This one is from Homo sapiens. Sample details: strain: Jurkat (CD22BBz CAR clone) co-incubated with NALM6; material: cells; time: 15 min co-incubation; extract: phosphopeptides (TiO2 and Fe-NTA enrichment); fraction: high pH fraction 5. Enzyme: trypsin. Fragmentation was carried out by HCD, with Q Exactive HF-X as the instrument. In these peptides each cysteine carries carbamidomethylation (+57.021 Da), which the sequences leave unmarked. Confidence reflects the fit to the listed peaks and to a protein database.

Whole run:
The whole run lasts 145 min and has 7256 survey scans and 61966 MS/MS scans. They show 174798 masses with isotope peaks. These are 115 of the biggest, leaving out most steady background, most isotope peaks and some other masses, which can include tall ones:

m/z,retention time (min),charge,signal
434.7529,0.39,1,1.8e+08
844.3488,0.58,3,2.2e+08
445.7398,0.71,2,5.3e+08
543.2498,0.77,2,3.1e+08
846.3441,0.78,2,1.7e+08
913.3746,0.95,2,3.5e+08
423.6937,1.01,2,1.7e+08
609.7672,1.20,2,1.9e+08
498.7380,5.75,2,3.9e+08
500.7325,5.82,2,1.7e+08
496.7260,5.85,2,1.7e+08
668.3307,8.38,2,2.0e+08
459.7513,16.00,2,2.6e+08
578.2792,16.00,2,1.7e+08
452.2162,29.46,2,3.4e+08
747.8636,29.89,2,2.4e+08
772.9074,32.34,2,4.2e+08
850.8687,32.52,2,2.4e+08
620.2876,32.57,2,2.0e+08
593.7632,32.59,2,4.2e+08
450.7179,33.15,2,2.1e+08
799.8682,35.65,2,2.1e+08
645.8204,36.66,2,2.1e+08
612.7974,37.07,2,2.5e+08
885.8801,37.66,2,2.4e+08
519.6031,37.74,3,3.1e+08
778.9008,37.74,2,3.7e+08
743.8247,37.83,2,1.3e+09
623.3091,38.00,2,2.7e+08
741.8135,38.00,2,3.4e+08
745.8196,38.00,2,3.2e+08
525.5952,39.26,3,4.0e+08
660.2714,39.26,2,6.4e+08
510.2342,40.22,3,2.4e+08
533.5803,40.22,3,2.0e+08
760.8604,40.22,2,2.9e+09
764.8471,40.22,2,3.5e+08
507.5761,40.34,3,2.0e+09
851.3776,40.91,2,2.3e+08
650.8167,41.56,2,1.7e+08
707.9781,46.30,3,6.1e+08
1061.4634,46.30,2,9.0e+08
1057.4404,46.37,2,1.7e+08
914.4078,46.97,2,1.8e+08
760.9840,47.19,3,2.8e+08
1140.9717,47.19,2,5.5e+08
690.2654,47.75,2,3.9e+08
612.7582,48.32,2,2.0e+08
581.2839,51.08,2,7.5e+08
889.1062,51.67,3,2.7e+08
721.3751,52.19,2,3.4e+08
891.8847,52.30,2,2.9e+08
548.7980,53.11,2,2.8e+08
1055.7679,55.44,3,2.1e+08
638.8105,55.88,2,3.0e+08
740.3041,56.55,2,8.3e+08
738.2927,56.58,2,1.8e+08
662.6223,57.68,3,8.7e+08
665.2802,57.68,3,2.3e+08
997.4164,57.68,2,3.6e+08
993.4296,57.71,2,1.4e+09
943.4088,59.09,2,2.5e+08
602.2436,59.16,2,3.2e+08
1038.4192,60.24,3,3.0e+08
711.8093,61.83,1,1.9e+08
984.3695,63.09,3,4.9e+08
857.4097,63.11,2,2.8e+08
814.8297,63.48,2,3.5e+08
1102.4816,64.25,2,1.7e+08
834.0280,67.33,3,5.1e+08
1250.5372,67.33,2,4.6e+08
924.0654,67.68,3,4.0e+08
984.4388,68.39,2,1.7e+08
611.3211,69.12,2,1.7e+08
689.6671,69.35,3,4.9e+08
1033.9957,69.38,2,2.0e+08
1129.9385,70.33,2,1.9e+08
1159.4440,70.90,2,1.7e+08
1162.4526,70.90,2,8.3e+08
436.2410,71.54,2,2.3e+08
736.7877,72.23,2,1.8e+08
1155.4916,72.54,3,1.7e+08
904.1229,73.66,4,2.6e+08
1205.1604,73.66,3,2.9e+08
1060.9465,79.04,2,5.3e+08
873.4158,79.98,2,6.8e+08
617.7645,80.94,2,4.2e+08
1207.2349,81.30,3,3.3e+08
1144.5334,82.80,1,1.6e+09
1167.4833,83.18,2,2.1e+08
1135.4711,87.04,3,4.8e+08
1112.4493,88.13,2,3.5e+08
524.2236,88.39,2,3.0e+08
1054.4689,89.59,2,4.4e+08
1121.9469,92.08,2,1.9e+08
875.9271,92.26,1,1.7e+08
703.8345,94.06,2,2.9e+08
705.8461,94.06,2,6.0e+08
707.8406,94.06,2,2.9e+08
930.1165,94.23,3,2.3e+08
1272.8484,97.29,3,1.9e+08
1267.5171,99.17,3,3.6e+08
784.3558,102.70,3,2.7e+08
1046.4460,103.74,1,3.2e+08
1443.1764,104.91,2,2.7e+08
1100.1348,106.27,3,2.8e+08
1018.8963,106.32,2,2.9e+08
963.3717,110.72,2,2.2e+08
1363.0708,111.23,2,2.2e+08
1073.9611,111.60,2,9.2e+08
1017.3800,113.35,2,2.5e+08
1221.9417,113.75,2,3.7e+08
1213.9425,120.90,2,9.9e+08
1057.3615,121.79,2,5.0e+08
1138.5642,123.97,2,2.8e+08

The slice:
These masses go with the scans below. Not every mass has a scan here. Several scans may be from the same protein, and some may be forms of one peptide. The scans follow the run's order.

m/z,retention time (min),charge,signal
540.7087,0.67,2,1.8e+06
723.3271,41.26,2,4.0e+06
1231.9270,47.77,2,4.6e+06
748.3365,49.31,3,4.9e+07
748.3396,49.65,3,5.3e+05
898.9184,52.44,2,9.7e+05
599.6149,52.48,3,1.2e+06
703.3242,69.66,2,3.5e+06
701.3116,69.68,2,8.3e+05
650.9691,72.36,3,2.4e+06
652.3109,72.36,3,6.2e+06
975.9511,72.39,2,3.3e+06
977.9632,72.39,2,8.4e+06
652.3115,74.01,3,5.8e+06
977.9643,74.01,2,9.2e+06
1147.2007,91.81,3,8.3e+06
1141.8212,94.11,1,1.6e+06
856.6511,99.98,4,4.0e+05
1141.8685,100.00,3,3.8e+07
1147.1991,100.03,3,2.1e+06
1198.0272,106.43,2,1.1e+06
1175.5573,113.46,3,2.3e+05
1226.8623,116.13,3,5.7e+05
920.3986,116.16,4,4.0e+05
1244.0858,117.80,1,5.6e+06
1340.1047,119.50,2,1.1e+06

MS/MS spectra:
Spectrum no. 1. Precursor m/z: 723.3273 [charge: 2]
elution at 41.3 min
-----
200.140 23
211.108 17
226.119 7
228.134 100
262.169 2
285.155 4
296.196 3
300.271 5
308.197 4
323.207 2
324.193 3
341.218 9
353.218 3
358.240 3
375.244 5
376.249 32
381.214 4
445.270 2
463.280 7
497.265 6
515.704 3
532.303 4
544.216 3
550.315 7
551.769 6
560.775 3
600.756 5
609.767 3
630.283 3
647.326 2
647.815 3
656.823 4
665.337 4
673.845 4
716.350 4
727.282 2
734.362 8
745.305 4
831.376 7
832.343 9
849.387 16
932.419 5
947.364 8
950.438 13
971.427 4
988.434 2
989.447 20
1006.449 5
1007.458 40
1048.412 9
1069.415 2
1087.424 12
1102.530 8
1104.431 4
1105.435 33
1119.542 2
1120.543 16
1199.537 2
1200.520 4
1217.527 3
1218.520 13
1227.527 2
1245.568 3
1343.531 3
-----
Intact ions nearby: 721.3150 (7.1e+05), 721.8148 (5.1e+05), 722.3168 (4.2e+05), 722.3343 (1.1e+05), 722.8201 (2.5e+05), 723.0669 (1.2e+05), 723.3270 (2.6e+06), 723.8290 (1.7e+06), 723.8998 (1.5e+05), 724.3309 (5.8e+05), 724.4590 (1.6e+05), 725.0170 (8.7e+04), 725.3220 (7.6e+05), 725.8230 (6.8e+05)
Top candidate: LNLGTDS[Phospho]DSSPQK[Label:2H(4)]
Chance of being right: 55%
Competing matches: LNLGTDSDS[Phospho]SPQK[Label:2H(4)] (prob. 30%); LNLGTDSDSS[Phospho]PQK[Label:2H(4)] (prob. 15%)
Matched peaks (first sequence):
- y3, 376.249
- y4, 463.280
- y5, 550.315
- y6, 665.337
- y7, 832.343
- y8, 947.364
- y9, 1048.412
- y10, 1105.435
- y11, 1218.520
- y11^2, 609.767
- b2, 228.134
- b3, 341.218
- y2-17, 262.169
- y3-18, 358.240
- y4-18, 445.270
- y5-18, 532.303
- y6-18, 647.326
- y7-98, 734.362
- y8-98, 849.387
- y9-98, 950.438
- y9-18^2, 515.704
- y10-98, 1007.458
- y10-18, 1087.424
- y10-18^2, 544.216
- y11-98, 1120.543
- y11-18, 1200.520
- y11-98^2, 560.775
- y11-18^2, 600.756
- b2-17, 211.108
- b3-18, 323.207
- b3-17, 324.193
- b4-17, 381.214
- a2, 200.140
- internal PQ, 226.119
- internal NLG, 285.155

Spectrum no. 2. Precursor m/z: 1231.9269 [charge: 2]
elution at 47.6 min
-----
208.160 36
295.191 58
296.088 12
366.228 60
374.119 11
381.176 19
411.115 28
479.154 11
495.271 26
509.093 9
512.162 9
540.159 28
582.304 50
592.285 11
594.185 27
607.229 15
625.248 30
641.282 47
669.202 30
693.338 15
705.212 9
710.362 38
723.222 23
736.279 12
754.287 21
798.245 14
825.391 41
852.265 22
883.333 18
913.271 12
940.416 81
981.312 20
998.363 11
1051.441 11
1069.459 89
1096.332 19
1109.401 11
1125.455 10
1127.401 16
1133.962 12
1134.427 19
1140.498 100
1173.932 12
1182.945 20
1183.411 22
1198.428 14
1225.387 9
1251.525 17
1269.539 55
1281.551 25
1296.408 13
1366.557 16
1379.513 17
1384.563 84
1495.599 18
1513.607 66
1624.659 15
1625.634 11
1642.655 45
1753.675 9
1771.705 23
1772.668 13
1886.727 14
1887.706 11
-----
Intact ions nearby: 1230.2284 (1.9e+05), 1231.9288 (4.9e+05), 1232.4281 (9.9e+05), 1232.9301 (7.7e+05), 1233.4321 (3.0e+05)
Top candidate: LS[Phospho]S[Phospho]EDEEEDEAEDDQSEASGK[Label:2H(4)]
Chance of being right: 99%
Competing matches: n/a
Matched peaks:
- y2, 208.160
- y3, 295.191
- y4, 366.228
- y5, 495.271
- y6, 582.304
- y7, 710.362
- y8, 825.391
- y9, 940.416
- y10, 1069.459
- y11, 1140.498
- y12, 1269.539
- y13, 1384.563
- y14, 1513.607
- y15, 1642.655
- y16, 1771.705
- y17, 1886.727
- y7-17, 693.338
- y10-18, 1051.441
- y12-18, 1251.525
- y13-18, 1366.557
- y14-18, 1495.599
- y15-17, 1625.634
- y16-18, 1753.675
- b4-98, 479.154
- b5-98, 594.185
- b6-98, 723.222
- b7-98, 852.265
- b8-98, 981.312
- b9-98, 1096.332
- b10-98, 1225.387
- b11-98, 1296.408
- prec-98^2, 1182.945
- internal EDE, 374.119

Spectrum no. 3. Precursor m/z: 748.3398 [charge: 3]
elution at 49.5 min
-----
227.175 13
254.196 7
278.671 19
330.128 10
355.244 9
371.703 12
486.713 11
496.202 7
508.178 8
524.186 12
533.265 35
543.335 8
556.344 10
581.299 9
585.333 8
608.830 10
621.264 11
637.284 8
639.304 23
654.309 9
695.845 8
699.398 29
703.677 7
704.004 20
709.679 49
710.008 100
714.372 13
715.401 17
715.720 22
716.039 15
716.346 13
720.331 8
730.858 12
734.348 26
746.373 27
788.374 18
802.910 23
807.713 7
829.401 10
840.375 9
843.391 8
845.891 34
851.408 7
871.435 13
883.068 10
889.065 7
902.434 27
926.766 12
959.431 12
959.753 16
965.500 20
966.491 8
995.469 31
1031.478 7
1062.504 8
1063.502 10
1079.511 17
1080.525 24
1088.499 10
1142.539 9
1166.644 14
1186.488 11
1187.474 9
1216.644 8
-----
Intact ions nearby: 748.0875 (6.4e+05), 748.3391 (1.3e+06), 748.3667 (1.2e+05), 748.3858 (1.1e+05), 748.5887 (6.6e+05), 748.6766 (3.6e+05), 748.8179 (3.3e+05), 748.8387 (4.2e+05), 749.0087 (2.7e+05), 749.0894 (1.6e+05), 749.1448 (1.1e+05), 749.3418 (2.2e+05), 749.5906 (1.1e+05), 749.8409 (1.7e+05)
Top candidate: QSGMHLTLPDAHDADSGS[Phospho]R[Label:13C(6)]R[Label:13C(6)]
Chance of being right: 50%
Competing matches: QSGMHLTLPDAHDADS[Phospho]GSR[Label:13C(6)]R[Label:13C(6)] (prob. 35%)
Matched peaks (first sequence):
- y7, 840.375
- b6, 654.309
- b9, 965.500
- b10, 1080.525
- y5-98, 556.344
- y5-98^2, 278.671
- y7-98^2, 371.703
- y10-98^2, 533.265
- y12-98^2, 639.304
- y13-98^2, 695.845
- y14-98^2, 746.373
- y15-98^2, 802.910
- y15-17^2, 843.391
- y16-98^2, 871.435
- b5-17, 524.186
- b6-17, 637.284
- b8-17, 851.408
- b10-18, 1062.504
- b10-17, 1063.502

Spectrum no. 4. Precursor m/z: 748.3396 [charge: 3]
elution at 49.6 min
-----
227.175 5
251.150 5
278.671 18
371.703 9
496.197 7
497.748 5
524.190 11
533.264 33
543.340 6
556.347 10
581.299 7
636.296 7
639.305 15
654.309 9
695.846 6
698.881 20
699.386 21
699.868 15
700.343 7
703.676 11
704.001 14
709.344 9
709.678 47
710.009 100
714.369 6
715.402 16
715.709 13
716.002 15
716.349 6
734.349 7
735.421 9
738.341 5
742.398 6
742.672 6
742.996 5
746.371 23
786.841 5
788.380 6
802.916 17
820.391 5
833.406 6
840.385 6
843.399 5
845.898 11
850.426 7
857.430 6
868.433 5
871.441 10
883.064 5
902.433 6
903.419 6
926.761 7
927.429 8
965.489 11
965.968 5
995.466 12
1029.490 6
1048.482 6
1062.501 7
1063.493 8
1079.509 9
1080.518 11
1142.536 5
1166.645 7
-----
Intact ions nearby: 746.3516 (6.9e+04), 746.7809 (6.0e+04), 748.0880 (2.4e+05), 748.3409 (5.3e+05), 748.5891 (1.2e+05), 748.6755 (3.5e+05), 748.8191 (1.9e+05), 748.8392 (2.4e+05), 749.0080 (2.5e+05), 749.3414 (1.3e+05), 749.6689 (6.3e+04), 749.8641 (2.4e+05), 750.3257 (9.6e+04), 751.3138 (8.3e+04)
Top candidate: QSGMHLTLPDAHDADSGS[Phospho]R[Label:13C(6)]R[Label:13C(6)]
Chance of being right: 50%
Competing matches: QSGMHLTLPDAHDADS[Phospho]GSR[Label:13C(6)]R[Label:13C(6)] (prob. 45%)
Matched peaks (first sequence):
- y7, 840.385
- b6, 654.309
- b8, 868.433
- b9, 965.489
- b10, 1080.518
- y5-98^2, 278.671
- y7-98, 742.398
- y7-98^2, 371.703
- y8-98, 857.430
- y9-98^2, 497.748
- y10-98^2, 533.264
- y12-98^2, 639.305
- y13-98^2, 695.846
- y14-98^2, 746.371
- y15-98^2, 802.916
- y15-17^2, 843.399
- y16-98^2, 871.441
- b5-17, 524.190
- b6-18, 636.296
- b8-18, 850.426
- b10-18, 1062.501
- b10-17, 1063.493
- b15-17^2, 786.841
- prec-17^3, 742.672

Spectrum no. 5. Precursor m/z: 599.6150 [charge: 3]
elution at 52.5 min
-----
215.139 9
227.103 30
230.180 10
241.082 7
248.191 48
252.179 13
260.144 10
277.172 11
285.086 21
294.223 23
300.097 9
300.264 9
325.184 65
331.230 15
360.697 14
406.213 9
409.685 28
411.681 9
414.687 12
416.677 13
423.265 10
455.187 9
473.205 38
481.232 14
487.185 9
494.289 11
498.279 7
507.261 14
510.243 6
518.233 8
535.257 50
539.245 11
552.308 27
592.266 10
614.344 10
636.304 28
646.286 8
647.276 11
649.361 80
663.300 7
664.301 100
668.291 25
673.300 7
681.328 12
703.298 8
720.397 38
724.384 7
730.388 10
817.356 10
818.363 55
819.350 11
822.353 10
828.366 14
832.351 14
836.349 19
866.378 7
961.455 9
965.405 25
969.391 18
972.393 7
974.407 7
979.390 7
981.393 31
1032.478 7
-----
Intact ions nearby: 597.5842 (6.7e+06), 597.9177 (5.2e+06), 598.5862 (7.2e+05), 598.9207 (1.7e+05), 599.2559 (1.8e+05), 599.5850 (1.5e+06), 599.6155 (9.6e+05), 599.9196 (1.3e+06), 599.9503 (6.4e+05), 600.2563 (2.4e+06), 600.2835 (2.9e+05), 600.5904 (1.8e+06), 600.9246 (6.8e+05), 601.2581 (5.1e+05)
Top candidate: ELK[Label:2H(4)]EQYS[Phospho]DAPEEIR[Label:13C(6)]
Chance of being right: 45%
Competing matches: ELK[Label:2H(4)]EQY[Phospho]SDAPEEIR[Label:13C(6)] (prob. 35%); something unlisted (prob. 20%)
Matched peaks (first sequence):
- y2, 294.223
- y3, 423.265
- y4, 552.308
- y5, 649.361
- y5^2, 325.184
- y6, 720.397
- y10^2, 647.276
- b5-18, 614.344
- a2, 215.139

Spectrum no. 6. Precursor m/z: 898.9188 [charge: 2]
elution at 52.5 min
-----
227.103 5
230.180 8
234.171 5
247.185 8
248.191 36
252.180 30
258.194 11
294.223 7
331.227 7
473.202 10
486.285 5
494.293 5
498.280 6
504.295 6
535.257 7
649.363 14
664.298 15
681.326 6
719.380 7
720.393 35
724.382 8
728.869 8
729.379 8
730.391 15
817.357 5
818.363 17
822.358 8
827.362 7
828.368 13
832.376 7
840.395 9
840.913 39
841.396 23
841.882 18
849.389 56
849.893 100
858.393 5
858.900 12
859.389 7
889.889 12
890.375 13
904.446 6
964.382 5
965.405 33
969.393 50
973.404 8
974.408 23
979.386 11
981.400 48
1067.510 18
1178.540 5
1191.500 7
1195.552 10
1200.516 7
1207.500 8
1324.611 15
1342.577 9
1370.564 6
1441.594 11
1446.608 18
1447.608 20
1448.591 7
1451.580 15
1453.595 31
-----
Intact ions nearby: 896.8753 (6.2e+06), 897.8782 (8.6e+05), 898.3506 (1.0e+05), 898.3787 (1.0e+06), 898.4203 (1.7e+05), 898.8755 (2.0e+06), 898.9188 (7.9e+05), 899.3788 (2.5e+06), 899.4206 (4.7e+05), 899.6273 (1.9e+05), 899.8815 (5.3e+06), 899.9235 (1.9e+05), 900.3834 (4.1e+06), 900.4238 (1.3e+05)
Top candidate: ELK[Label:2H(4)]EQYS[Phospho]DAPEEIR[Label:13C(6)]
Chance of being right: 90%
Competing matches: n/a
Matched peaks:
- y2, 294.223
- y5, 649.363
- y6, 720.393
- b4, 504.295
- y8-98, 904.446
- y9-98, 1067.510
- y10-98, 1195.552
- y11-98, 1324.611
- y12-98^2, 728.869
- b4-18, 486.285
- b7-17^2, 473.202

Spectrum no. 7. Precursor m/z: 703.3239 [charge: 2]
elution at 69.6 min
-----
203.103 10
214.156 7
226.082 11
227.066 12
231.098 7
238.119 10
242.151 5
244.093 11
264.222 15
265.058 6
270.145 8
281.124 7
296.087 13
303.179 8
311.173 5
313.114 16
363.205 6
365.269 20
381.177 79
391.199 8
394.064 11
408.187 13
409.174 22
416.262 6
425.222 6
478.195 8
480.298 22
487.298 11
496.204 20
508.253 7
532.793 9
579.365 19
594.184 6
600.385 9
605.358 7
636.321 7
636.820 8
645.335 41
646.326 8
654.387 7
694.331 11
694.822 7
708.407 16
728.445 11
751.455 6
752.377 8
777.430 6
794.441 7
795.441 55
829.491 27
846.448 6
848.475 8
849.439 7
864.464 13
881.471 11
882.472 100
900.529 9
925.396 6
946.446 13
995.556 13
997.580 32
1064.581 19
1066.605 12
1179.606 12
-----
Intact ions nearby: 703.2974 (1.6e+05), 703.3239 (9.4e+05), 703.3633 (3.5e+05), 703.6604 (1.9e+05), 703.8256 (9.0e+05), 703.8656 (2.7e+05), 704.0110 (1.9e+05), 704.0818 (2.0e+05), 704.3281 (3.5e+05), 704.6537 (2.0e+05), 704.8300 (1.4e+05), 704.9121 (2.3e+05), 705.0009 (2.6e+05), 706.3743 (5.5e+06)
Top candidate: QDS[Phospho]LSSEVDTLK[Label:2H(4)]
Chance of being right: 99%
Competing matches: n/a
Matched peaks:
- y2, 264.222
- y3, 365.269
- y4, 480.298
- y5, 579.365
- y6, 708.407
- y7, 795.441
- y8, 882.472
- y9, 995.556
- b2, 244.093
- y7-18, 777.430
- y8-18, 864.464
- y10-98, 1064.581
- y10-98^2, 532.793
- y11-98, 1179.606
- b2-18, 226.082
- b2-17, 227.066
- b3-98, 313.114
- b3-17, 394.064
- b5-17, 594.184

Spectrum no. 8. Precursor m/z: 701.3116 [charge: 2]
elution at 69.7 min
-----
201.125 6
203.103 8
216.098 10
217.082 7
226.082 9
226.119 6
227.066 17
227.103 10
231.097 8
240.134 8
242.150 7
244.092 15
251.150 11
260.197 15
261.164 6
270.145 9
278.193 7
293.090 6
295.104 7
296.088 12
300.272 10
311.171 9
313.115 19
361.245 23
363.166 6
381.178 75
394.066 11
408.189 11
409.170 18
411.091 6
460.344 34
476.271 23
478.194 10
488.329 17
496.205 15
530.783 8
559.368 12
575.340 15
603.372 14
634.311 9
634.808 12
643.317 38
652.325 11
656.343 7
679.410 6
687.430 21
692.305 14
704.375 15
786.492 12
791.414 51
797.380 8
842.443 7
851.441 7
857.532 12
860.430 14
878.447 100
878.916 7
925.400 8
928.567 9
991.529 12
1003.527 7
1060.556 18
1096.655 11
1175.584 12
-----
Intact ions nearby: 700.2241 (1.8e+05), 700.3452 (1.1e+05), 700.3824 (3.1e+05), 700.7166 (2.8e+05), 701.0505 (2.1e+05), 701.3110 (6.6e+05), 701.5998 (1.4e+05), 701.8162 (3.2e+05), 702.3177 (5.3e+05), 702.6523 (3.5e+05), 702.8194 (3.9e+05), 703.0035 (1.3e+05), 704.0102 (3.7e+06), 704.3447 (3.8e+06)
Relative to scan 7, this peptide measures about 4.02 Da lighter. Shared peaks include that scan's b2. Moved by the same mass: scan 7's y2 to 260.197, y3 to 361.245, y4 to 476.271, y5 to 575.340, y7 to 791.414.
Top candidate: QDS[Phospho]LSSEVDTLK
Chance of being right: 99%
Competing matches: n/a
Matched peaks:
- y2, 260.197
- y3, 361.245
- y4, 476.271
- y5, 575.340
- y7, 791.414
- y8, 878.447
- y9, 991.529
- b2, 244.092
- b3, 411.091
- y8-18, 860.430
- y10-98, 1060.556
- y10-98^2, 530.783
- y11-98, 1175.584
- b2-18, 226.082
- b2-17, 227.066
- b3-98, 313.115
- b3-17, 394.066
- a2, 216.098
- prec-98^2, 652.325
- prec-18^2, 692.305
- internal LS, 201.125
- internal SE, 217.082

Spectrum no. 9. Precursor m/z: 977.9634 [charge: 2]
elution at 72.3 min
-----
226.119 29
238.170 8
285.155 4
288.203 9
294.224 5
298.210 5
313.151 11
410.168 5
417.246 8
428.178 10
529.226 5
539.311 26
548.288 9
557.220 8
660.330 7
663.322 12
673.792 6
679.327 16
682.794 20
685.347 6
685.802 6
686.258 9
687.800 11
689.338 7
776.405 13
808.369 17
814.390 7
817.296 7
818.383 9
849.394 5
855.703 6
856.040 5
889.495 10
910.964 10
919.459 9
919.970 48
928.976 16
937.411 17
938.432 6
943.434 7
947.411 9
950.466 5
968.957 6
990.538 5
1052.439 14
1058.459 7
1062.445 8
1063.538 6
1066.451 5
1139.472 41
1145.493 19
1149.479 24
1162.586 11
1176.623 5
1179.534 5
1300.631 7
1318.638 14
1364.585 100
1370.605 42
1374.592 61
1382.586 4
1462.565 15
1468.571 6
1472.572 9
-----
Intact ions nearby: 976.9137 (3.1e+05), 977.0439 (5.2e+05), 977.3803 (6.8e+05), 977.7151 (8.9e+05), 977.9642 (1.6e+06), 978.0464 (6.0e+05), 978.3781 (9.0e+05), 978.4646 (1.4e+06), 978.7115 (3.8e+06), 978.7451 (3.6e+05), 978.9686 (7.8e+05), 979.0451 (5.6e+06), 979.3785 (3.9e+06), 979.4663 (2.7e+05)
Top candidate: HGSGPNIILTGDSS[Phospho]PGFSK[Label:2H(4)]
Chance of being right: 65%
Competing matches: HGSGPNIILTGDS[Phospho]SPGFSK[Label:2H(4)] (prob. 15%); something unlisted (prob. 20%)
Matched peaks (first sequence):
- y2, 238.170
- y5, 539.311
- y10, 1066.451
- y11, 1179.534
- b7, 663.322
- b8, 776.405
- b9, 889.495
- b10, 990.538
- b12, 1162.586
- b14-98, 1318.638
- prec-98^2, 928.976
- prec-18^2, 968.957

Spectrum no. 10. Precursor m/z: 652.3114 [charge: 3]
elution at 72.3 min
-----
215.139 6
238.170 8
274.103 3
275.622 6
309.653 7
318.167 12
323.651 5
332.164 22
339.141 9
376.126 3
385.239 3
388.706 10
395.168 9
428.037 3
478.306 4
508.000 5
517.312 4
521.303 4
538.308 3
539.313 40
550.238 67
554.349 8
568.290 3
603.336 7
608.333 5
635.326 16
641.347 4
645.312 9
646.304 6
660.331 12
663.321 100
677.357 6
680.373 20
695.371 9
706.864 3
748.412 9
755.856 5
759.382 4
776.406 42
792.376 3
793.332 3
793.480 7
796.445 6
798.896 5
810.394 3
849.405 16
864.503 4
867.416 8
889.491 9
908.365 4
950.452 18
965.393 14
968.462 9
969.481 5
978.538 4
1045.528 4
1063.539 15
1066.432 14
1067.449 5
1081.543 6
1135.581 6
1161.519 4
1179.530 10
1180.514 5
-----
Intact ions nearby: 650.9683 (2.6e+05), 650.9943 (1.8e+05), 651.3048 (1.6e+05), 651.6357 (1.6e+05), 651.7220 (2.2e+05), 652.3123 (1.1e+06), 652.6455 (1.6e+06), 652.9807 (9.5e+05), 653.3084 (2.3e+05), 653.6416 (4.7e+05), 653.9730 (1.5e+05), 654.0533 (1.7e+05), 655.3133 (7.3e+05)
Top candidate: HGSGPNIILTGDSS[Phospho]PGFSK[Label:2H(4)]
Chance of being right: 85%
Competing matches: HGSGPNIILTGDS[Phospho]SPGFSK[Label:2H(4)] (prob. 10%)
Matched peaks (first sequence):
- y2, 238.170
- y3, 385.239
- y5, 539.313
- y8, 908.365
- y9, 965.393
- y10, 1066.432
- y11, 1179.530
- b4, 339.141
- b6, 550.238
- b6^2, 275.622
- b7, 663.321
- b7^2, 332.164
- b8, 776.406
- b8^2, 388.706
- b9, 889.491
- y5-18, 521.303
- y6-98, 608.333
- y7-98, 695.371
- y8-98, 810.394
- y9-98, 867.416
- y10-98, 968.462
- y11-98, 1081.543
- y11-18, 1161.519
- b7-18, 645.312
- b7-17^2, 323.651
- b8-17, 759.382
- a7, 635.326
- a8, 748.412
- prec-18^3, 646.304
- internal LT, 215.139
- internal TGD, 274.103

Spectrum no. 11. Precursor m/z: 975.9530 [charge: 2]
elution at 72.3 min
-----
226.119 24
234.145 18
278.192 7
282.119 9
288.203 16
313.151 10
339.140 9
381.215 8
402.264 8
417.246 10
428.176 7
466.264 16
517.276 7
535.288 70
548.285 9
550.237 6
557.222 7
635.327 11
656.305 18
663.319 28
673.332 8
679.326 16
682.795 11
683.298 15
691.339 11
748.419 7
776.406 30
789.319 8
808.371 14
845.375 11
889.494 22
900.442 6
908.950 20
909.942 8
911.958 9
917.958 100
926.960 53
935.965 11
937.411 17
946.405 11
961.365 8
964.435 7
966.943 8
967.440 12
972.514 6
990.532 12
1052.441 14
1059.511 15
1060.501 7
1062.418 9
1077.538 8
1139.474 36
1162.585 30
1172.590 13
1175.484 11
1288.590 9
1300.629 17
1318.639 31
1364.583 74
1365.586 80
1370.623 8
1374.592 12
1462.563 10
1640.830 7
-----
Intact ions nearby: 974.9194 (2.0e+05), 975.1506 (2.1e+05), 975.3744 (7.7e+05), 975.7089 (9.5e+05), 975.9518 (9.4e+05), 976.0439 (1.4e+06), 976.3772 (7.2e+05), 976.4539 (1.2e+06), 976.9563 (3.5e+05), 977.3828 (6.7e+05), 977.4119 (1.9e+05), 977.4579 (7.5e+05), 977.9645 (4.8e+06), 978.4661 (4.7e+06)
Against scan 10, the neutral mass is about 4.02 Da lighter. Recurring here: that scan's b4, b6, b7, b8 and b9. Shifted by that mass: that scan's y2 to 234.145, y3 to 381.215, y5 to 535.288, y9 to 961.365, y10 to 1062.418.
Top candidate: HGSGPNIILTGDSS[Phospho]PGFSK
Chance of being right: 90%
Competing matches: HGSGPNIILTGDS[Phospho]SPGFSK (prob. 10%)
Matched peaks (first sequence):
- y2, 234.145
- y3, 381.215
- y5, 535.288
- y7, 789.319
- y9, 961.365
- y10, 1062.418
- y11, 1175.484
- y12, 1288.590
- b3, 282.119
- b4, 339.140
- b6, 550.237
- b7, 663.319
- b8, 776.406
- b9, 889.494
- b10, 990.532
- b12, 1162.585
- y5-18, 517.276
- y7-98, 691.339
- y10-98, 964.435
- y11-98, 1077.538
- b10-18, 972.514
- b14-98, 1318.639
- a7, 635.327
- prec-98^2, 926.960
- prec-18^2, 966.943
- prec-17^2, 967.440

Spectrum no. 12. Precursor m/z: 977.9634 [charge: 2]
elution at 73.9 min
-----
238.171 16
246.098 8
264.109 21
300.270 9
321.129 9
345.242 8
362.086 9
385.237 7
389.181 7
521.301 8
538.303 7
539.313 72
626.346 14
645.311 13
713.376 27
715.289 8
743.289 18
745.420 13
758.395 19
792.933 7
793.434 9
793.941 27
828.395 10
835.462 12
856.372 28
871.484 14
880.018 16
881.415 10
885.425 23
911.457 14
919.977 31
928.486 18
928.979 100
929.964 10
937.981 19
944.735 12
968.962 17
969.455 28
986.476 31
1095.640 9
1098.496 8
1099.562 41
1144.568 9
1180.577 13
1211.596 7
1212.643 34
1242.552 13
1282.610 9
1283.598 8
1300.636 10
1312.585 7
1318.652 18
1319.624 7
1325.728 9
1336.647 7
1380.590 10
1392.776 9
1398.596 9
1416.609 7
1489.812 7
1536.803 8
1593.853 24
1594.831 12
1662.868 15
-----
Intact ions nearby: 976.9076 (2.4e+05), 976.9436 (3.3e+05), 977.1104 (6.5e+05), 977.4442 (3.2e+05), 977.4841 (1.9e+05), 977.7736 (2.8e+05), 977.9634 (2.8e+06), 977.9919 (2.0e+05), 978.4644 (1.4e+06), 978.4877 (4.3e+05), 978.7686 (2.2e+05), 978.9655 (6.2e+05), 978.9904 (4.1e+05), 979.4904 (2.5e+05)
Same neutral mass as scan 10, at another charge, but 2 min later. A modification may sit on another residue here, which would move the fragments between the two sites. The peaks in common include scan 10's y2, y3 and y5.
Top candidate: HGS[Phospho]GPNIILTGDSSPGFSK[Label:2H(4)]
Chance of being right: 98%
Competing matches: n/a
Matched peaks:
- y2, 238.171
- y3, 385.237
- y5, 539.313
- y6, 626.346
- y7, 713.376
- y8, 828.395
- y9, 885.425
- y10, 986.476
- y11, 1099.562
- y12, 1212.643
- y13, 1325.728
- y16, 1593.853
- b3, 362.086
- b7, 743.289
- b8, 856.372
- b9, 969.455
- b12, 1242.552
- b14, 1416.609
- y5-18, 521.301
- y17-98, 1662.868
- b3-98, 264.109
- b4-98, 321.129
- b7-98, 645.311
- b8-98, 758.395
- b9-98, 871.484
- b12-98, 1144.568
- b14-98, 1318.652
- b14-18, 1398.596
- a7, 715.289
- prec-98^2, 928.979
- prec-18^2, 968.962
- internal SPGF, 389.181

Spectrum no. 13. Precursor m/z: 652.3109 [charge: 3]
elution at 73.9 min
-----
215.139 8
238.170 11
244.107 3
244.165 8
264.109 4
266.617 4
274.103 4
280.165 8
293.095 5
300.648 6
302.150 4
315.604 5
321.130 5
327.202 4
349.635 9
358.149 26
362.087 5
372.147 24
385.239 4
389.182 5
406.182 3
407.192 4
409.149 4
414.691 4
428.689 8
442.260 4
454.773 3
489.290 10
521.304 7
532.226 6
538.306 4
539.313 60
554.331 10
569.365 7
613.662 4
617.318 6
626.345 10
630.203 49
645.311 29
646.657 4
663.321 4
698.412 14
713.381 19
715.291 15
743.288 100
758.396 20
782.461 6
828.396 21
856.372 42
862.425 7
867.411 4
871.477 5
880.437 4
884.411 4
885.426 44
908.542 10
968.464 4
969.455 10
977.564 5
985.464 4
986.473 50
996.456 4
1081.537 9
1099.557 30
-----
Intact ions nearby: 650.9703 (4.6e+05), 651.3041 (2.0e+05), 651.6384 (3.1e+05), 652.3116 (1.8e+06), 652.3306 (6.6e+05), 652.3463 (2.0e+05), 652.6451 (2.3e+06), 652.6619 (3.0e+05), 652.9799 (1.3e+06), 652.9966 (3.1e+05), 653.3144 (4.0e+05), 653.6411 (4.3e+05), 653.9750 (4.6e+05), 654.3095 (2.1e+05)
The same neutral mass as scan 12, in a different charge state and at about the same time. Recurring here: scan 12's y3, y5, y6, y7, y8, y9, y10 and y11.
Top candidate: HGS[Phospho]GPNIILTGDSSPGFSK[Label:2H(4)]
Chance of being right: 99%
Competing matches: n/a
Matched peaks:
- y2, 238.170
- y3, 385.239
- y4, 442.260
- y5, 539.313
- y6, 626.345
- y7, 713.381
- y8, 828.396
- y9, 885.426
- y10, 986.473
- y11, 1099.557
- b3, 362.087
- b6, 630.203
- b6^2, 315.604
- b7, 743.288
- b7^2, 372.147
- b8, 856.372
- b8^2, 428.689
- b9, 969.455
- y5-18, 521.304
- y9-18, 867.411
- y10-18, 968.464
- y11-18, 1081.537
- b3-98, 264.109
- b4-98, 321.130
- b6-98, 532.226
- b6-98^2, 266.617
- b7-98, 645.311
- b8-98, 758.396
- b9-98, 871.477
- a7, 715.291
- internal LT, 215.139
- internal TGD, 274.103
- internal PGF, 302.150
- internal SPGF, 389.182

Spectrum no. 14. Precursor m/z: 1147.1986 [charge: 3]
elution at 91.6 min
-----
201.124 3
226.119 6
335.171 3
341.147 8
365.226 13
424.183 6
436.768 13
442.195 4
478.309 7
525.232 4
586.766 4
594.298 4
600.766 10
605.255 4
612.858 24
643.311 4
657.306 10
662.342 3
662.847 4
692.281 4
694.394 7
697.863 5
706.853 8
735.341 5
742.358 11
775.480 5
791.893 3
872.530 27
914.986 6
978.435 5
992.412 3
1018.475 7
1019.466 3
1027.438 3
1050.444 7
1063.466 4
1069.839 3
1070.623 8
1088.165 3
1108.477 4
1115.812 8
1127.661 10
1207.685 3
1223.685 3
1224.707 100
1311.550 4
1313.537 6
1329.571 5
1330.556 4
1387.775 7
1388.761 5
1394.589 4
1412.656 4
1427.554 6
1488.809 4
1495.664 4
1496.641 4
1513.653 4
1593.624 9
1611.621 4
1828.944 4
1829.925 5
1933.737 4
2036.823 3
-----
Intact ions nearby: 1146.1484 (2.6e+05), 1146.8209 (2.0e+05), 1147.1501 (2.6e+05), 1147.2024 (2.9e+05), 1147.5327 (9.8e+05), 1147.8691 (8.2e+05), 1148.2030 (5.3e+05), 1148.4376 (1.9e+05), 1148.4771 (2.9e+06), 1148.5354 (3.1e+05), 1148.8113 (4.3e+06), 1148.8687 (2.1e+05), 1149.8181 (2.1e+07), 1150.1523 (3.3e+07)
Top candidate: T[Phospho]SSDSALHTSVM[Oxidation]NPSPQDTYPGPTPPSILPSR[Label:13C(6)]
Chance of being right: 20%
Competing matches: TSSDS[Phospho]ALHTSVM[Oxidation]NPSPQDTYPGPTPPSILPSR[Label:13C(6)] (prob. 20%); TSS[Phospho]DSALHTSVM[Oxidation]NPSPQDTYPGPTPPSILPSR[Label:13C(6)] (prob. 15%); TS[Phospho]SDSALHTSVM[Oxidation]NPSPQDTYPGPTPPSILPSR[Label:13C(6)] (prob. 15%); something unlisted (prob. 30%)
Matched peaks (first sequence):
- y3, 365.226
- y4, 478.309
- y7, 775.480
- y8, 872.530
- y8^2, 436.768
- y10, 1070.623
- y11, 1127.661
- y12, 1224.707
- y12^2, 612.858
- y13, 1387.775
- y13^2, 694.394
- y14, 1488.809
- y17, 1828.944
- y17^2, 914.986
- b13, 1427.554
- b15, 1611.621
- y12-17, 1207.685
- b13-98, 1329.571
- b15-98, 1513.653
- b15-18, 1593.624
- b18-18, 1933.737
- internal SI, 201.124
- internal PQ, 226.119
- internal PQD, 341.147
- internal PQDT, 442.195
- internal PSPQD, 525.232
- internal PQDTY, 605.255

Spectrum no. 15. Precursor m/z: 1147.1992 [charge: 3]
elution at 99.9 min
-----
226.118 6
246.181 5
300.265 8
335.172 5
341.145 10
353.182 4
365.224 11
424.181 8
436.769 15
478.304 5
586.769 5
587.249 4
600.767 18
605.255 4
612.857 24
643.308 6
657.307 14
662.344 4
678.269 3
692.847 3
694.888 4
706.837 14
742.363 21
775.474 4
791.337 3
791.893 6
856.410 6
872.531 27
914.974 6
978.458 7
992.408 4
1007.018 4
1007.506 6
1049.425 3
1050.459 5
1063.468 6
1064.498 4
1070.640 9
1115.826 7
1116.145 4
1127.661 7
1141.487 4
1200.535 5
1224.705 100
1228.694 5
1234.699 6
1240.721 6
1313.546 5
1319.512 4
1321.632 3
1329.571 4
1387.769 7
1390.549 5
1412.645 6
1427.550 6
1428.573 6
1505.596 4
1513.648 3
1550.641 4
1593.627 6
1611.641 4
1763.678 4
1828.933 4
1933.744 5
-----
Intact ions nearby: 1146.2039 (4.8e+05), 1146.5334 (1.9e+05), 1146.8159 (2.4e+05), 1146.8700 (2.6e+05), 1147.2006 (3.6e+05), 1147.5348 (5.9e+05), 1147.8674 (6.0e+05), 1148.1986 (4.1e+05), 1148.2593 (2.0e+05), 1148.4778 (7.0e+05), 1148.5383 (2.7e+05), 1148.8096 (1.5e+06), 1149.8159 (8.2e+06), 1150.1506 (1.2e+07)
Top candidate: T[Phospho]SSDSALHTSVM[Oxidation]NPSPQDTYPGPTPPSILPSR[Label:13C(6)]
Chance of being right: 20%
Competing matches: TSSDS[Phospho]ALHTSVM[Oxidation]NPSPQDTYPGPTPPSILPSR[Label:13C(6)] (prob. 20%); TSS[Phospho]DSALHTSVM[Oxidation]NPSPQDTYPGPTPPSILPSR[Label:13C(6)] (prob. 15%); TS[Phospho]SDSALHTSVM[Oxidation]NPSPQDTYPGPTPPSILPSR[Label:13C(6)] (prob. 15%); something unlisted (prob. 30%)
Matched peaks (first sequence):
- y3, 365.224
- y4, 478.304
- y7, 775.474
- y8, 872.531
- y8^2, 436.769
- y10, 1070.640
- y11, 1127.661
- y12, 1224.705
- y12^2, 612.857
- y13, 1387.769
- y17, 1828.933
- y17^2, 914.974
- y19^2, 1007.018
- b13, 1427.550
- b15, 1611.641
- b13-98, 1329.571
- b15-98, 1513.648
- b15-18, 1593.627
- b18-18, 1933.744
- internal PQ, 226.118
- internal PQD, 341.145
- internal PGPT, 353.182
- internal PQDTY, 605.255

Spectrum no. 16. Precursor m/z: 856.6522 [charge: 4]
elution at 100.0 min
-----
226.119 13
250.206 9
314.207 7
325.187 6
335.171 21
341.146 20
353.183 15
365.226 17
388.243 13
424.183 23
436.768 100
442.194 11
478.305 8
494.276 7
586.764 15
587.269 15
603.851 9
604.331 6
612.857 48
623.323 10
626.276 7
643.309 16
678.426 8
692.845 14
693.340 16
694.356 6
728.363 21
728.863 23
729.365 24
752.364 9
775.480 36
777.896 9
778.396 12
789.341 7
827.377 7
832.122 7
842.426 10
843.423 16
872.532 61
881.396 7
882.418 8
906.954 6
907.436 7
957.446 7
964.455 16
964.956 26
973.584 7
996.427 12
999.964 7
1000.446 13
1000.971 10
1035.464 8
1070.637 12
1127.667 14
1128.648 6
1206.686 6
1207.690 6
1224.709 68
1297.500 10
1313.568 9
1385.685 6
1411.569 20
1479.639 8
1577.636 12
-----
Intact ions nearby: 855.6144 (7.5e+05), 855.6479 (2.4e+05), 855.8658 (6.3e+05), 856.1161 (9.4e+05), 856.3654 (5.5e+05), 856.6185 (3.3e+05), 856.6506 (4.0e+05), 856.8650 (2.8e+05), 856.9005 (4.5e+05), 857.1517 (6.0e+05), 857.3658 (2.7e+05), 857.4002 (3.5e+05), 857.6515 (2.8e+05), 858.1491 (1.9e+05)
Top candidate: T[Phospho]SSDSALHTSVMNPSPQDTYPGPTPPSILPSR[Label:13C(6)]
Chance of being right: 25%
Competing matches: TS[Phospho]SDSALHTSVMNPSPQDTYPGPTPPSILPSR[Label:13C(6)] (prob. 15%); TSS[Phospho]DSALHTSVMNPSPQDTYPGPTPPSILPSR[Label:13C(6)] (prob. 15%); TSSDSALHTS[Phospho]VMNPSPQDTYPGPTPPSILPSR[Label:13C(6)] (prob. 15%); something unlisted (prob. 30%)
Matched peaks (first sequence):
- y3, 365.226
- y4, 478.305
- y6, 678.426
- y7, 775.480
- y7^2, 388.243
- y8, 872.532
- y8^2, 436.768
- y9, 973.584
- y10, 1070.637
- y11, 1127.667
- y12, 1224.709
- y12^2, 612.857
- b12, 1297.500
- b13, 1411.569
- y12-18, 1206.686
- y12-17, 1207.690
- y12-18^2, 603.851
- b13-98, 1313.568
- b15-18, 1577.636
- internal PQ, 226.119
- internal SIL, 314.207
- internal PQD, 341.146
- internal PGPT, 353.183
- internal PQDT, 442.194
- internal PSPQDT, 626.276

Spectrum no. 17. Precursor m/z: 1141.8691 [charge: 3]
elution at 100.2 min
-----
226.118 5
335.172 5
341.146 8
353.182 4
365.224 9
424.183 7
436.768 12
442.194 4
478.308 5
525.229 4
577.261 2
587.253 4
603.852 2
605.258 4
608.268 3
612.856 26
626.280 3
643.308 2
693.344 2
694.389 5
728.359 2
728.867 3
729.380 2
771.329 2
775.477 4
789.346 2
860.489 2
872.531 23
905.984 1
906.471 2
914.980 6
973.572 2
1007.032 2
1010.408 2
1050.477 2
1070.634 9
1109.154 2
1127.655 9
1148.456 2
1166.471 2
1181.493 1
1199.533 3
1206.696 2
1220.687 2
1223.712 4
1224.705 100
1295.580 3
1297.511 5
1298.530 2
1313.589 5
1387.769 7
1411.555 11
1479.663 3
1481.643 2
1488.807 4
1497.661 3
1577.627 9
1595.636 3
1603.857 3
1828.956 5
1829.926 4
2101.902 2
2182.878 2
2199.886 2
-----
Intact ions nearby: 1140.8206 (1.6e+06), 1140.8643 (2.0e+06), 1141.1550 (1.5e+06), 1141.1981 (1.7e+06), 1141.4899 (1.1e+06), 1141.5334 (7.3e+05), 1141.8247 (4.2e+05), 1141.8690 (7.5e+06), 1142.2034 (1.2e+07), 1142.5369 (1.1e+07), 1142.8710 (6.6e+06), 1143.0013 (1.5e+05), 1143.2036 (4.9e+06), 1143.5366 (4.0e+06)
Top candidate: TSSDS[Phospho]ALHTSVMNPSPQDTYPGPTPPSILPSR[Label:13C(6)]
Chance of being right: 25%
Competing matches: TSS[Phospho]DSALHTSVMNPSPQDTYPGPTPPSILPSR[Label:13C(6)] (prob. 20%); TS[Phospho]SDSALHTSVMNPSPQDTYPGPTPPSILPSR[Label:13C(6)] (prob. 15%); T[Phospho]SSDSALHTSVMNPSPQDTYPGPTPPSILPSR[Label:13C(6)] (prob. 15%); something unlisted (prob. 25%)
Matched peaks (first sequence):
- y3, 365.224
- y4, 478.308
- y7, 775.477
- y8, 872.531
- y8^2, 436.768
- y9, 973.572
- y10, 1070.634
- y11, 1127.655
- y12, 1224.705
- y12^2, 612.856
- y13, 1387.769
- y13^2, 694.389
- y14, 1488.807
- y15, 1603.857
- y17, 1828.956
- y17^2, 914.980
- y19^2, 1007.032
- b11, 1166.471
- b12, 1297.511
- b13, 1411.555
- b15, 1595.636
- b20, 2199.886
- y12-18, 1206.696
- y12-18^2, 603.852
- y17-18^2, 905.984
- y17-17^2, 906.471
- b11-18, 1148.456
- b12-98, 1199.533
- b13-98, 1313.589
- b15-98, 1497.661
- b15-18, 1577.627
- b19-17^2, 1010.408
- b20-98, 2101.902
- b20-17, 2182.878
- internal PQ, 226.118
- internal PQD, 341.146
- internal PGPT, 353.182
- internal PQDT, 442.194
- internal PSPQD, 525.229
- internal PQDTY, 605.258
- internal PSPQDT, 626.280

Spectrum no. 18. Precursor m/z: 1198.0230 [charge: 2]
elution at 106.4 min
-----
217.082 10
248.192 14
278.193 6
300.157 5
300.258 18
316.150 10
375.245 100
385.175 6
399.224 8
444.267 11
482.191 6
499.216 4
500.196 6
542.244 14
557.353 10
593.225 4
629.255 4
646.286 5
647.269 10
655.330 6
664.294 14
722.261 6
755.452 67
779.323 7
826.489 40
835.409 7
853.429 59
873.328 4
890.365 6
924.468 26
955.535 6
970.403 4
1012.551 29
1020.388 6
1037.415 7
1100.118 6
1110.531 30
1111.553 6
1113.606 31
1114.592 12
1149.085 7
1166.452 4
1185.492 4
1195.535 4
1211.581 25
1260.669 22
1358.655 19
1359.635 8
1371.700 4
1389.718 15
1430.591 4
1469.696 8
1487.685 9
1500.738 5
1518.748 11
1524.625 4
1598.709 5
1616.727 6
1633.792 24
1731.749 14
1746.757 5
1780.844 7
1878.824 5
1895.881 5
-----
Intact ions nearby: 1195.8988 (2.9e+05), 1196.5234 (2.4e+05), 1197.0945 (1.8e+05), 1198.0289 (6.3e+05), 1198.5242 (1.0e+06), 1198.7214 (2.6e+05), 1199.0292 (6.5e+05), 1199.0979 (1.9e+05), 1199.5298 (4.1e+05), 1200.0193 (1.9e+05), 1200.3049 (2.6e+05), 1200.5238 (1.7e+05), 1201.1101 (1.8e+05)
Top candidate: TDVSNFDEEFTGEAPTLS[Phospho]PPR[Label:13C(6)]
Chance of being right: 99%
Competing matches: n/a
Matched peaks:
- y2, 278.193
- y3, 375.245
- y4, 542.244
- y5, 655.330
- y7, 853.429
- y8, 924.468
- y10, 1110.531
- y11, 1211.581
- y12, 1358.655
- y13, 1487.685
- y14, 1616.727
- y15, 1731.749
- y16, 1878.824
- b2, 217.082
- b3, 316.150
- b6, 664.294
- b7, 779.323
- b9, 1037.415
- y4-98, 444.267
- y5-98, 557.353
- y7-98, 755.452
- y7-18, 835.409
- y8-98, 826.489
- y9-98, 955.535
- y10-98, 1012.551
- y11-98, 1113.606
- y12-98, 1260.669
- y13-98, 1389.718
- y13-18, 1469.696
- y14-98, 1518.748
- y14-18, 1598.709
- y15-98, 1633.792
- y16-98, 1780.844
- b4-18, 385.175
- b5-18, 499.216
- b5-17, 500.196
- b6-18, 646.286
- b6-17, 647.269
- b8-18, 890.365
- b9-17, 1020.388
- b10-18, 1166.452
- b14-18, 1524.625

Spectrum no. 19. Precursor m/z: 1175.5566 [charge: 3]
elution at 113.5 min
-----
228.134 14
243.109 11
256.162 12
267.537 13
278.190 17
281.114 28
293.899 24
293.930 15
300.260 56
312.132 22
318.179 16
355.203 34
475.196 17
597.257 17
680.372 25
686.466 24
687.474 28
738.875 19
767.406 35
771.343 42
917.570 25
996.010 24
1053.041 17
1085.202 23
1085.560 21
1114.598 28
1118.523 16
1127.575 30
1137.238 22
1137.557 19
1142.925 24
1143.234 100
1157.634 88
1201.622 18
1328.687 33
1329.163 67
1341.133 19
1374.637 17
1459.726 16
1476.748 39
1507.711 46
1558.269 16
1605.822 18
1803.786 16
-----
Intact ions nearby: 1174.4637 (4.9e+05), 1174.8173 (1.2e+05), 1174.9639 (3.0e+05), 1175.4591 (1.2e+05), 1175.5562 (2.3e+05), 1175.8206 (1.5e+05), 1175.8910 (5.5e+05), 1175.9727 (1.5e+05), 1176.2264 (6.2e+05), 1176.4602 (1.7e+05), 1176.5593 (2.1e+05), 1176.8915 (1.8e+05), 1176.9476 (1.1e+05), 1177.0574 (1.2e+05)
Top candidate: SSHYGGS[Phospho]LPNVNQIGSGLAEFQSPLHSPLDSSR[Label:13C(6)]
Chance of being right: 90%
Competing matches: n/a
Matched peaks:
- y3, 355.203
- y6, 680.372
- y7, 767.406
- y10, 1114.598
- y11, 1201.622
- y13, 1476.748
- y13^2, 738.875
- y14, 1605.822
- y19^2, 996.010
- y25^2, 1328.687
- b3, 312.132
- b4, 475.196
- y13-17, 1459.726
- y30-98^2, 1558.269
- b8-98, 771.343
- prec-98^3, 1142.925

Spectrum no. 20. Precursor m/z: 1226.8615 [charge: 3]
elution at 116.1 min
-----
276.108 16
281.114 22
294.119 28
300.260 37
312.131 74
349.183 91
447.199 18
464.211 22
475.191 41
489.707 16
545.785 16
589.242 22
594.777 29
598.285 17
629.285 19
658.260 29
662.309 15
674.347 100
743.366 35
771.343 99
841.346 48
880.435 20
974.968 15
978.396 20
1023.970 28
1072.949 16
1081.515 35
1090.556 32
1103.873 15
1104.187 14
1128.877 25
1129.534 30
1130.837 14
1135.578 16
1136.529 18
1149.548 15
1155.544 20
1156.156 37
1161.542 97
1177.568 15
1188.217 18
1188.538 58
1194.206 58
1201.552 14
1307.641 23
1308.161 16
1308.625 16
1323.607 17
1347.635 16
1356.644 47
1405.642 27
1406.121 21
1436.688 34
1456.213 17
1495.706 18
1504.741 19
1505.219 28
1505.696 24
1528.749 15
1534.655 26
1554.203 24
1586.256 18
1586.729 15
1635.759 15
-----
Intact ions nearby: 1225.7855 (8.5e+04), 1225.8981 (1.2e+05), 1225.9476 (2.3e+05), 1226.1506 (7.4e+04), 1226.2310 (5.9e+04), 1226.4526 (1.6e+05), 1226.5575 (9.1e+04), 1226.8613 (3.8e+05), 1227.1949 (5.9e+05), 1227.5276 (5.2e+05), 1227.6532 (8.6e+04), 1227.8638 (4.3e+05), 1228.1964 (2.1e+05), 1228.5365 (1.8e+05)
Against scan 19, this peptide measures about 153.91 Da heavier. The peaks in common include that scan's b3 and b4. Moved by the same mass, divided by the ion's charge: scan 19's y19^2 to 1072.949, y25^2 to 1405.642.
Top candidate: SSHYGGS[Phospho]LPNVNQIGSGLAEFQS[Phospho]PLHS[Phospho]PLDSSR
Chance of being right: 95%
Competing matches: n/a
Matched peaks:
- y3, 349.183
- y4, 464.211
- y6, 674.347
- y7, 841.346
- y8, 978.396
- y8^2, 489.707
- y10, 1188.538
- y10^2, 594.777
- y19^2, 1072.949
- y25^2, 1405.642
- b3, 312.131
- b4, 475.191
- b6, 589.242
- b14, 1534.655
- y7-98, 743.366
- y8-98, 880.435
- y10-98, 1090.556
- y10-98^2, 545.785
- y11-98^2, 629.285
- y19-98^2, 1023.970
- y22-98^2, 1201.552
- y25-98^2, 1356.644
- b3-18, 294.119
- b7-98, 658.260
- b8-98, 771.343
- b11-98, 1081.515
- b12-98^2, 598.285
- b13-98, 1323.607
- b13-98^2, 662.309
- b14-98, 1436.688
- a4, 447.199
- prec-98^3, 1194.206

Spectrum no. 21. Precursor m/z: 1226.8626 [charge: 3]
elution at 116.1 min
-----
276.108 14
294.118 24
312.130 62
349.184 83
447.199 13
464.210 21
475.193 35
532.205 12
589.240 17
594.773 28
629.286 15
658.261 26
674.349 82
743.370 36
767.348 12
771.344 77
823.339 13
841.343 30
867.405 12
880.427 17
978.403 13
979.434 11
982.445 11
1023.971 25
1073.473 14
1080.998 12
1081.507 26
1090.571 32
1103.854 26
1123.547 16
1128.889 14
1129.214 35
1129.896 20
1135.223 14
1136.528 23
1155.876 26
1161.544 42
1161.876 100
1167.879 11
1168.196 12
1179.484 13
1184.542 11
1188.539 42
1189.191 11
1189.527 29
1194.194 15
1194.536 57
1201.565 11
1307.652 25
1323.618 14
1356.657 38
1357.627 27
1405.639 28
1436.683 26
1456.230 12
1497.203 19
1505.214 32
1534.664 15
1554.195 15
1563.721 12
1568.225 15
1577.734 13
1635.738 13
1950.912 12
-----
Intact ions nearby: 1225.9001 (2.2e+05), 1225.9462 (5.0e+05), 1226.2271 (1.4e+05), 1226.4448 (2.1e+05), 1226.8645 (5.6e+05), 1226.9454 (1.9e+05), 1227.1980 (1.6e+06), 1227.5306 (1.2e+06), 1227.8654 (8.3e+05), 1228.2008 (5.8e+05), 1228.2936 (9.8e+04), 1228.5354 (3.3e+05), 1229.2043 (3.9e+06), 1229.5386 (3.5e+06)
The same precursor as scan 20 and at about the same time. Shared peaks include that scan's y3, y4, y6, y7, y8, y10, y10^2 and y25^2.
Top candidate: SSHYGGS[Phospho]LPNVNQIGSGLAEFQS[Phospho]PLHS[Phospho]PLDSSR
Chance of being right: 95%
Competing matches: n/a
Matched peaks:
- y3, 349.184
- y4, 464.210
- y6, 674.349
- y7, 841.343
- y8, 978.403
- y10, 1188.539
- y10^2, 594.773
- y25^2, 1405.639
- b3, 312.130
- b4, 475.193
- b6, 589.240
- b11, 1179.484
- b14, 1534.664
- y7-98, 743.370
- y7-18, 823.339
- y8-98, 880.427
- y9-18, 1073.473
- y10-98, 1090.571
- y11-98^2, 629.286
- y19-98^2, 1023.971
- y22-98^2, 1201.565
- y25-98^2, 1356.657
- b3-18, 294.118
- b7-98, 658.261
- b8-98, 771.344
- b10-98, 982.445
- b11-98, 1081.507
- b13-98, 1323.618
- b14-98, 1436.683
- b20-98, 1950.912
- a4, 447.199
- prec-98^3, 1194.194
- prec-98^3+i, 1194.536

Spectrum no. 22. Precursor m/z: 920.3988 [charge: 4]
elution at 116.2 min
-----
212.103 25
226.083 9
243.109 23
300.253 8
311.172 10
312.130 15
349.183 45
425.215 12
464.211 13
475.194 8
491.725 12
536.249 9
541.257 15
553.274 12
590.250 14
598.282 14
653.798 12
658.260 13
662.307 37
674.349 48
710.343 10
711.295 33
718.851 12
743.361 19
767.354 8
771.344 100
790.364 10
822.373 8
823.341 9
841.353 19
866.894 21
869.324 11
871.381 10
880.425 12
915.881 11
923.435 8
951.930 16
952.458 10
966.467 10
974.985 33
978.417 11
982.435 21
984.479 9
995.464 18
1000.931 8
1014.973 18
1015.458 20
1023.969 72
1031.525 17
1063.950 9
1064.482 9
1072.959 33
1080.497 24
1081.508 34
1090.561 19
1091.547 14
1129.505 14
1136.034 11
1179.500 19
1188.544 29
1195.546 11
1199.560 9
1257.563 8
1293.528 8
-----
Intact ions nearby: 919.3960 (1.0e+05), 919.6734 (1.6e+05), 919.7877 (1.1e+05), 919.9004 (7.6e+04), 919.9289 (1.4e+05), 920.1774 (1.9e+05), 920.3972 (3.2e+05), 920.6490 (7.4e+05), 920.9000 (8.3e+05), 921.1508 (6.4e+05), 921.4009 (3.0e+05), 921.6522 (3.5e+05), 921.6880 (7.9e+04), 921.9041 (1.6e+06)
Same neutral mass as scan 21, in a different charge state and at about the same time. Shared peaks include that scan's b4, b11, y3, y4, y6, y7, y8 and y10.
Top candidate: SSHYGGS[Phospho]LPNVNQIGSGLAEFQS[Phospho]PLHS[Phospho]PLDSSR
Chance of being right: 95%
Competing matches: n/a
Matched peaks:
- y3, 349.183
- y4, 464.211
- y6, 674.349
- y7, 841.353
- y8, 978.417
- y10, 1188.544
- y15^2, 915.881
- y17^2, 1000.931
- y19^2, 1072.959
- y20^2, 1129.505
- b3, 312.130
- b4, 475.194
- b8, 869.324
- b11, 1179.500
- b11^2, 590.250
- b12, 1293.528
- b13^2, 711.295
- y7-98, 743.361
- y7-18, 823.341
- y8-98, 880.425
- y10-98, 1090.561
- y11-98, 1257.563
- y15-98^2, 866.894
- y16-98^2, 923.435
- y18-98^2, 995.464
- y19-98^2, 1023.969
- y19-18^2, 1063.950
- y20-98^2, 1080.497
- b7-98, 658.260
- b8-98, 771.344
- b10-98, 982.435
- b10-98^2, 491.725
- b11-98, 1081.508
- b11-98^2, 541.257
- b12-98, 1195.546
- b12-98^2, 598.282
- b13-98^2, 662.307
- b14-98^2, 718.851
- b19-17^2, 951.930
- internal PN, 212.103
- internal NQ, 243.109
- internal PNV, 311.172
- internal PNVN, 425.215
- internal PNVNQ, 553.274

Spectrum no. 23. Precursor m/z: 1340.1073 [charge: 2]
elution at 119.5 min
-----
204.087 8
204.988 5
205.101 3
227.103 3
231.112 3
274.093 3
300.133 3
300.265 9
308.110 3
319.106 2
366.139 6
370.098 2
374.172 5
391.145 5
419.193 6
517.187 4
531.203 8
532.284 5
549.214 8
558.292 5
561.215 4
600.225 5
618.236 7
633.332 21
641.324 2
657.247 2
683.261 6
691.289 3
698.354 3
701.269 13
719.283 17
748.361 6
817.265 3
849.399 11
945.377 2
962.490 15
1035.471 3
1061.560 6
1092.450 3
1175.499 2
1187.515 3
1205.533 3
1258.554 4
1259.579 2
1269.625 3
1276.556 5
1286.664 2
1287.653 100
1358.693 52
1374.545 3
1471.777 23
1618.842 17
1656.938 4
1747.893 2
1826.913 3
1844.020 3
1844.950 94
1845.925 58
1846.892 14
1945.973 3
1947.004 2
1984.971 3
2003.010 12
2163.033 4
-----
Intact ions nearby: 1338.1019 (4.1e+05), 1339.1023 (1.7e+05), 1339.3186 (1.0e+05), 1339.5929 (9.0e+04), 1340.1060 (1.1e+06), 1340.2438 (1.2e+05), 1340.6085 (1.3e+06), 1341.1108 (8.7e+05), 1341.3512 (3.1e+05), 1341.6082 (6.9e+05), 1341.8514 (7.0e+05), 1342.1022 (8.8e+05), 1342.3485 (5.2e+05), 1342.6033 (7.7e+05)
Top candidate: TS[Phospho]TFCGTPEFLAPEVLTDTSYTR[Label:13C(6)]
Chance of being right: 45%
Competing matches: TST[Phospho]FCGTPEFLAPEVLTDTSYTR[Label:13C(6)] (prob. 30%); T[Phospho]STFCGTPEFLAPEVLTDTSYTR[Label:13C(6)] (prob. 20%)
Matched peaks (first sequence):
- y4, 532.284
- y5, 633.332
- y6, 748.361
- y7, 849.399
- y8, 962.490
- y9, 1061.560
- y11, 1287.653
- y12, 1358.693
- y13, 1471.777
- y14, 1618.842
- y15, 1747.893
- y16, 1844.950
- y17, 1945.973
- y18, 2003.010
- y19, 2163.033
- b3, 370.098
- y16-18, 1826.913
- b4-98, 419.193
- b7-18, 817.265
- b12-18, 1374.545
- internal PE, 227.103
- internal CGT, 319.106
- internal PEF, 374.172
- internal PEFLA, 558.292

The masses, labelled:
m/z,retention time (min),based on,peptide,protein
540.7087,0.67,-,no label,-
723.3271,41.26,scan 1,LNLGTDS[Phospho]DSSPQK[Label:2H(4)] (site uncertain),PKN1
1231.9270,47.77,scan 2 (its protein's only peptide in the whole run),LS[Phospho]S[Phospho]EDEEEDEAEDDQSEASGK[Label:2H(4)],NGDN (rests on one peptide)
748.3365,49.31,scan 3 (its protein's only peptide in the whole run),QSGMHLTLPDAHDADSGS[Phospho]R[Label:13C(6)]R[Label:13C(6)] (site uncertain),TTC7A (rests on one peptide)
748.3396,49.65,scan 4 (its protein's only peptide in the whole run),QSGMHLTLPDAHDADSGS[Phospho]R[Label:13C(6)]R[Label:13C(6)] (site uncertain),TTC7A (rests on one peptide)
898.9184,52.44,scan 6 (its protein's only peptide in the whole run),ELK[Label:2H(4)]EQYS[Phospho]DAPEEIR[Label:13C(6)],NGDN (rests on one peptide)
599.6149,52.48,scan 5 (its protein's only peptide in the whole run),ELK[Label:2H(4)]EQYS[Phospho]DAPEEIR[Label:13C(6)] (site uncertain),NGDN (rests on one peptide)
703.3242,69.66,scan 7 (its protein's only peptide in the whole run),QDS[Phospho]LSSEVDTLK[Label:2H(4)],GOLGA3 (rests on one peptide)
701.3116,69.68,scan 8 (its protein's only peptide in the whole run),QDS[Phospho]LSSEVDTLK,GOLGA3 (rests on one peptide)
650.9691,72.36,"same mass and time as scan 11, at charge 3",HGSGPNIILTGDSS[Phospho]PGFSK (site uncertain),CRTC2
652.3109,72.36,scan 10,HGSGPNIILTGDSS[Phospho]PGFSK[Label:2H(4)] (site uncertain),CRTC2
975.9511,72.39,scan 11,HGSGPNIILTGDSS[Phospho]PGFSK (site uncertain),CRTC2
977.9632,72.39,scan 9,HGSGPNIILTGDSS[Phospho]PGFSK[Label:2H(4)] (uncertain),"CRTC2, if the peptide is right"
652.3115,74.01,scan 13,HGS[Phospho]GPNIILTGDSSPGFSK[Label:2H(4)],CRTC2
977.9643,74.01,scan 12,HGS[Phospho]GPNIILTGDSSPGFSK[Label:2H(4)],CRTC2
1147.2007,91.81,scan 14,T[Phospho]SSDSALHTSVM[Oxidation]NPSPQDTYPGPTPPSILPSR[Label:13C(6)] (only a guess),"CRTC2, if the peptide is right"
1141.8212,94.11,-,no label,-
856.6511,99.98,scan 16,T[Phospho]SSDSALHTSVMNPSPQDTYPGPTPPSILPSR[Label:13C(6)] (only a guess),"CRTC2, if the peptide is right"
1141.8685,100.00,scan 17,TSSDS[Phospho]ALHTSVMNPSPQDTYPGPTPPSILPSR[Label:13C(6)] (only a guess),"CRTC2, if the peptide is right"
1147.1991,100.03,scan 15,T[Phospho]SSDSALHTSVM[Oxidation]NPSPQDTYPGPTPPSILPSR[Label:13C(6)] (only a guess),"CRTC2, if the peptide is right"
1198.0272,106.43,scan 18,TDVSNFDEEFTGEAPTLS[Phospho]PPR[Label:13C(6)],PKN1
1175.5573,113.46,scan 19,SSHYGGS[Phospho]LPNVNQIGSGLAEFQSPLHSPLDSSR[Label:13C(6)],CRTC2
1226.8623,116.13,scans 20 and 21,SSHYGGS[Phospho]LPNVNQIGSGLAEFQS[Phospho]PLHS[Phospho]PLDSSR,CRTC2
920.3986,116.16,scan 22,SSHYGGS[Phospho]LPNVNQIGSGLAEFQS[Phospho]PLHS[Phospho]PLDSSR,CRTC2
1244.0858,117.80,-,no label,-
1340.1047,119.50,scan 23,TS[Phospho]TFCGTPEFLAPEVLTDTSYTR[Label:13C(6)] (site uncertain),PKN1

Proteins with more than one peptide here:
- Scans 1, 18 and 23: 3 peptides of Serine/threonine-protein kinase N1 (PKN1, Q16512). These scans cover residues 553-565, 772-794 and 899-919 of its 942 residues.
- Scans 2, 5 and 6: 2 peptides of Neuroguidin (NGDN, Q8NEJ9). These scans cover residues 141-161 and 208-221 of its 315 residues.
- Scans 10, 11, 12, 13, 19, 20, 21 and 22: 2 peptides of CREB-regulated transcription coactivator 2 (CRTC2, Q53ET0). These scans cover residues 64-96 and 611-629 of its 693 residues. Scans 9, 14, 15, 16 and 17 may belong here too.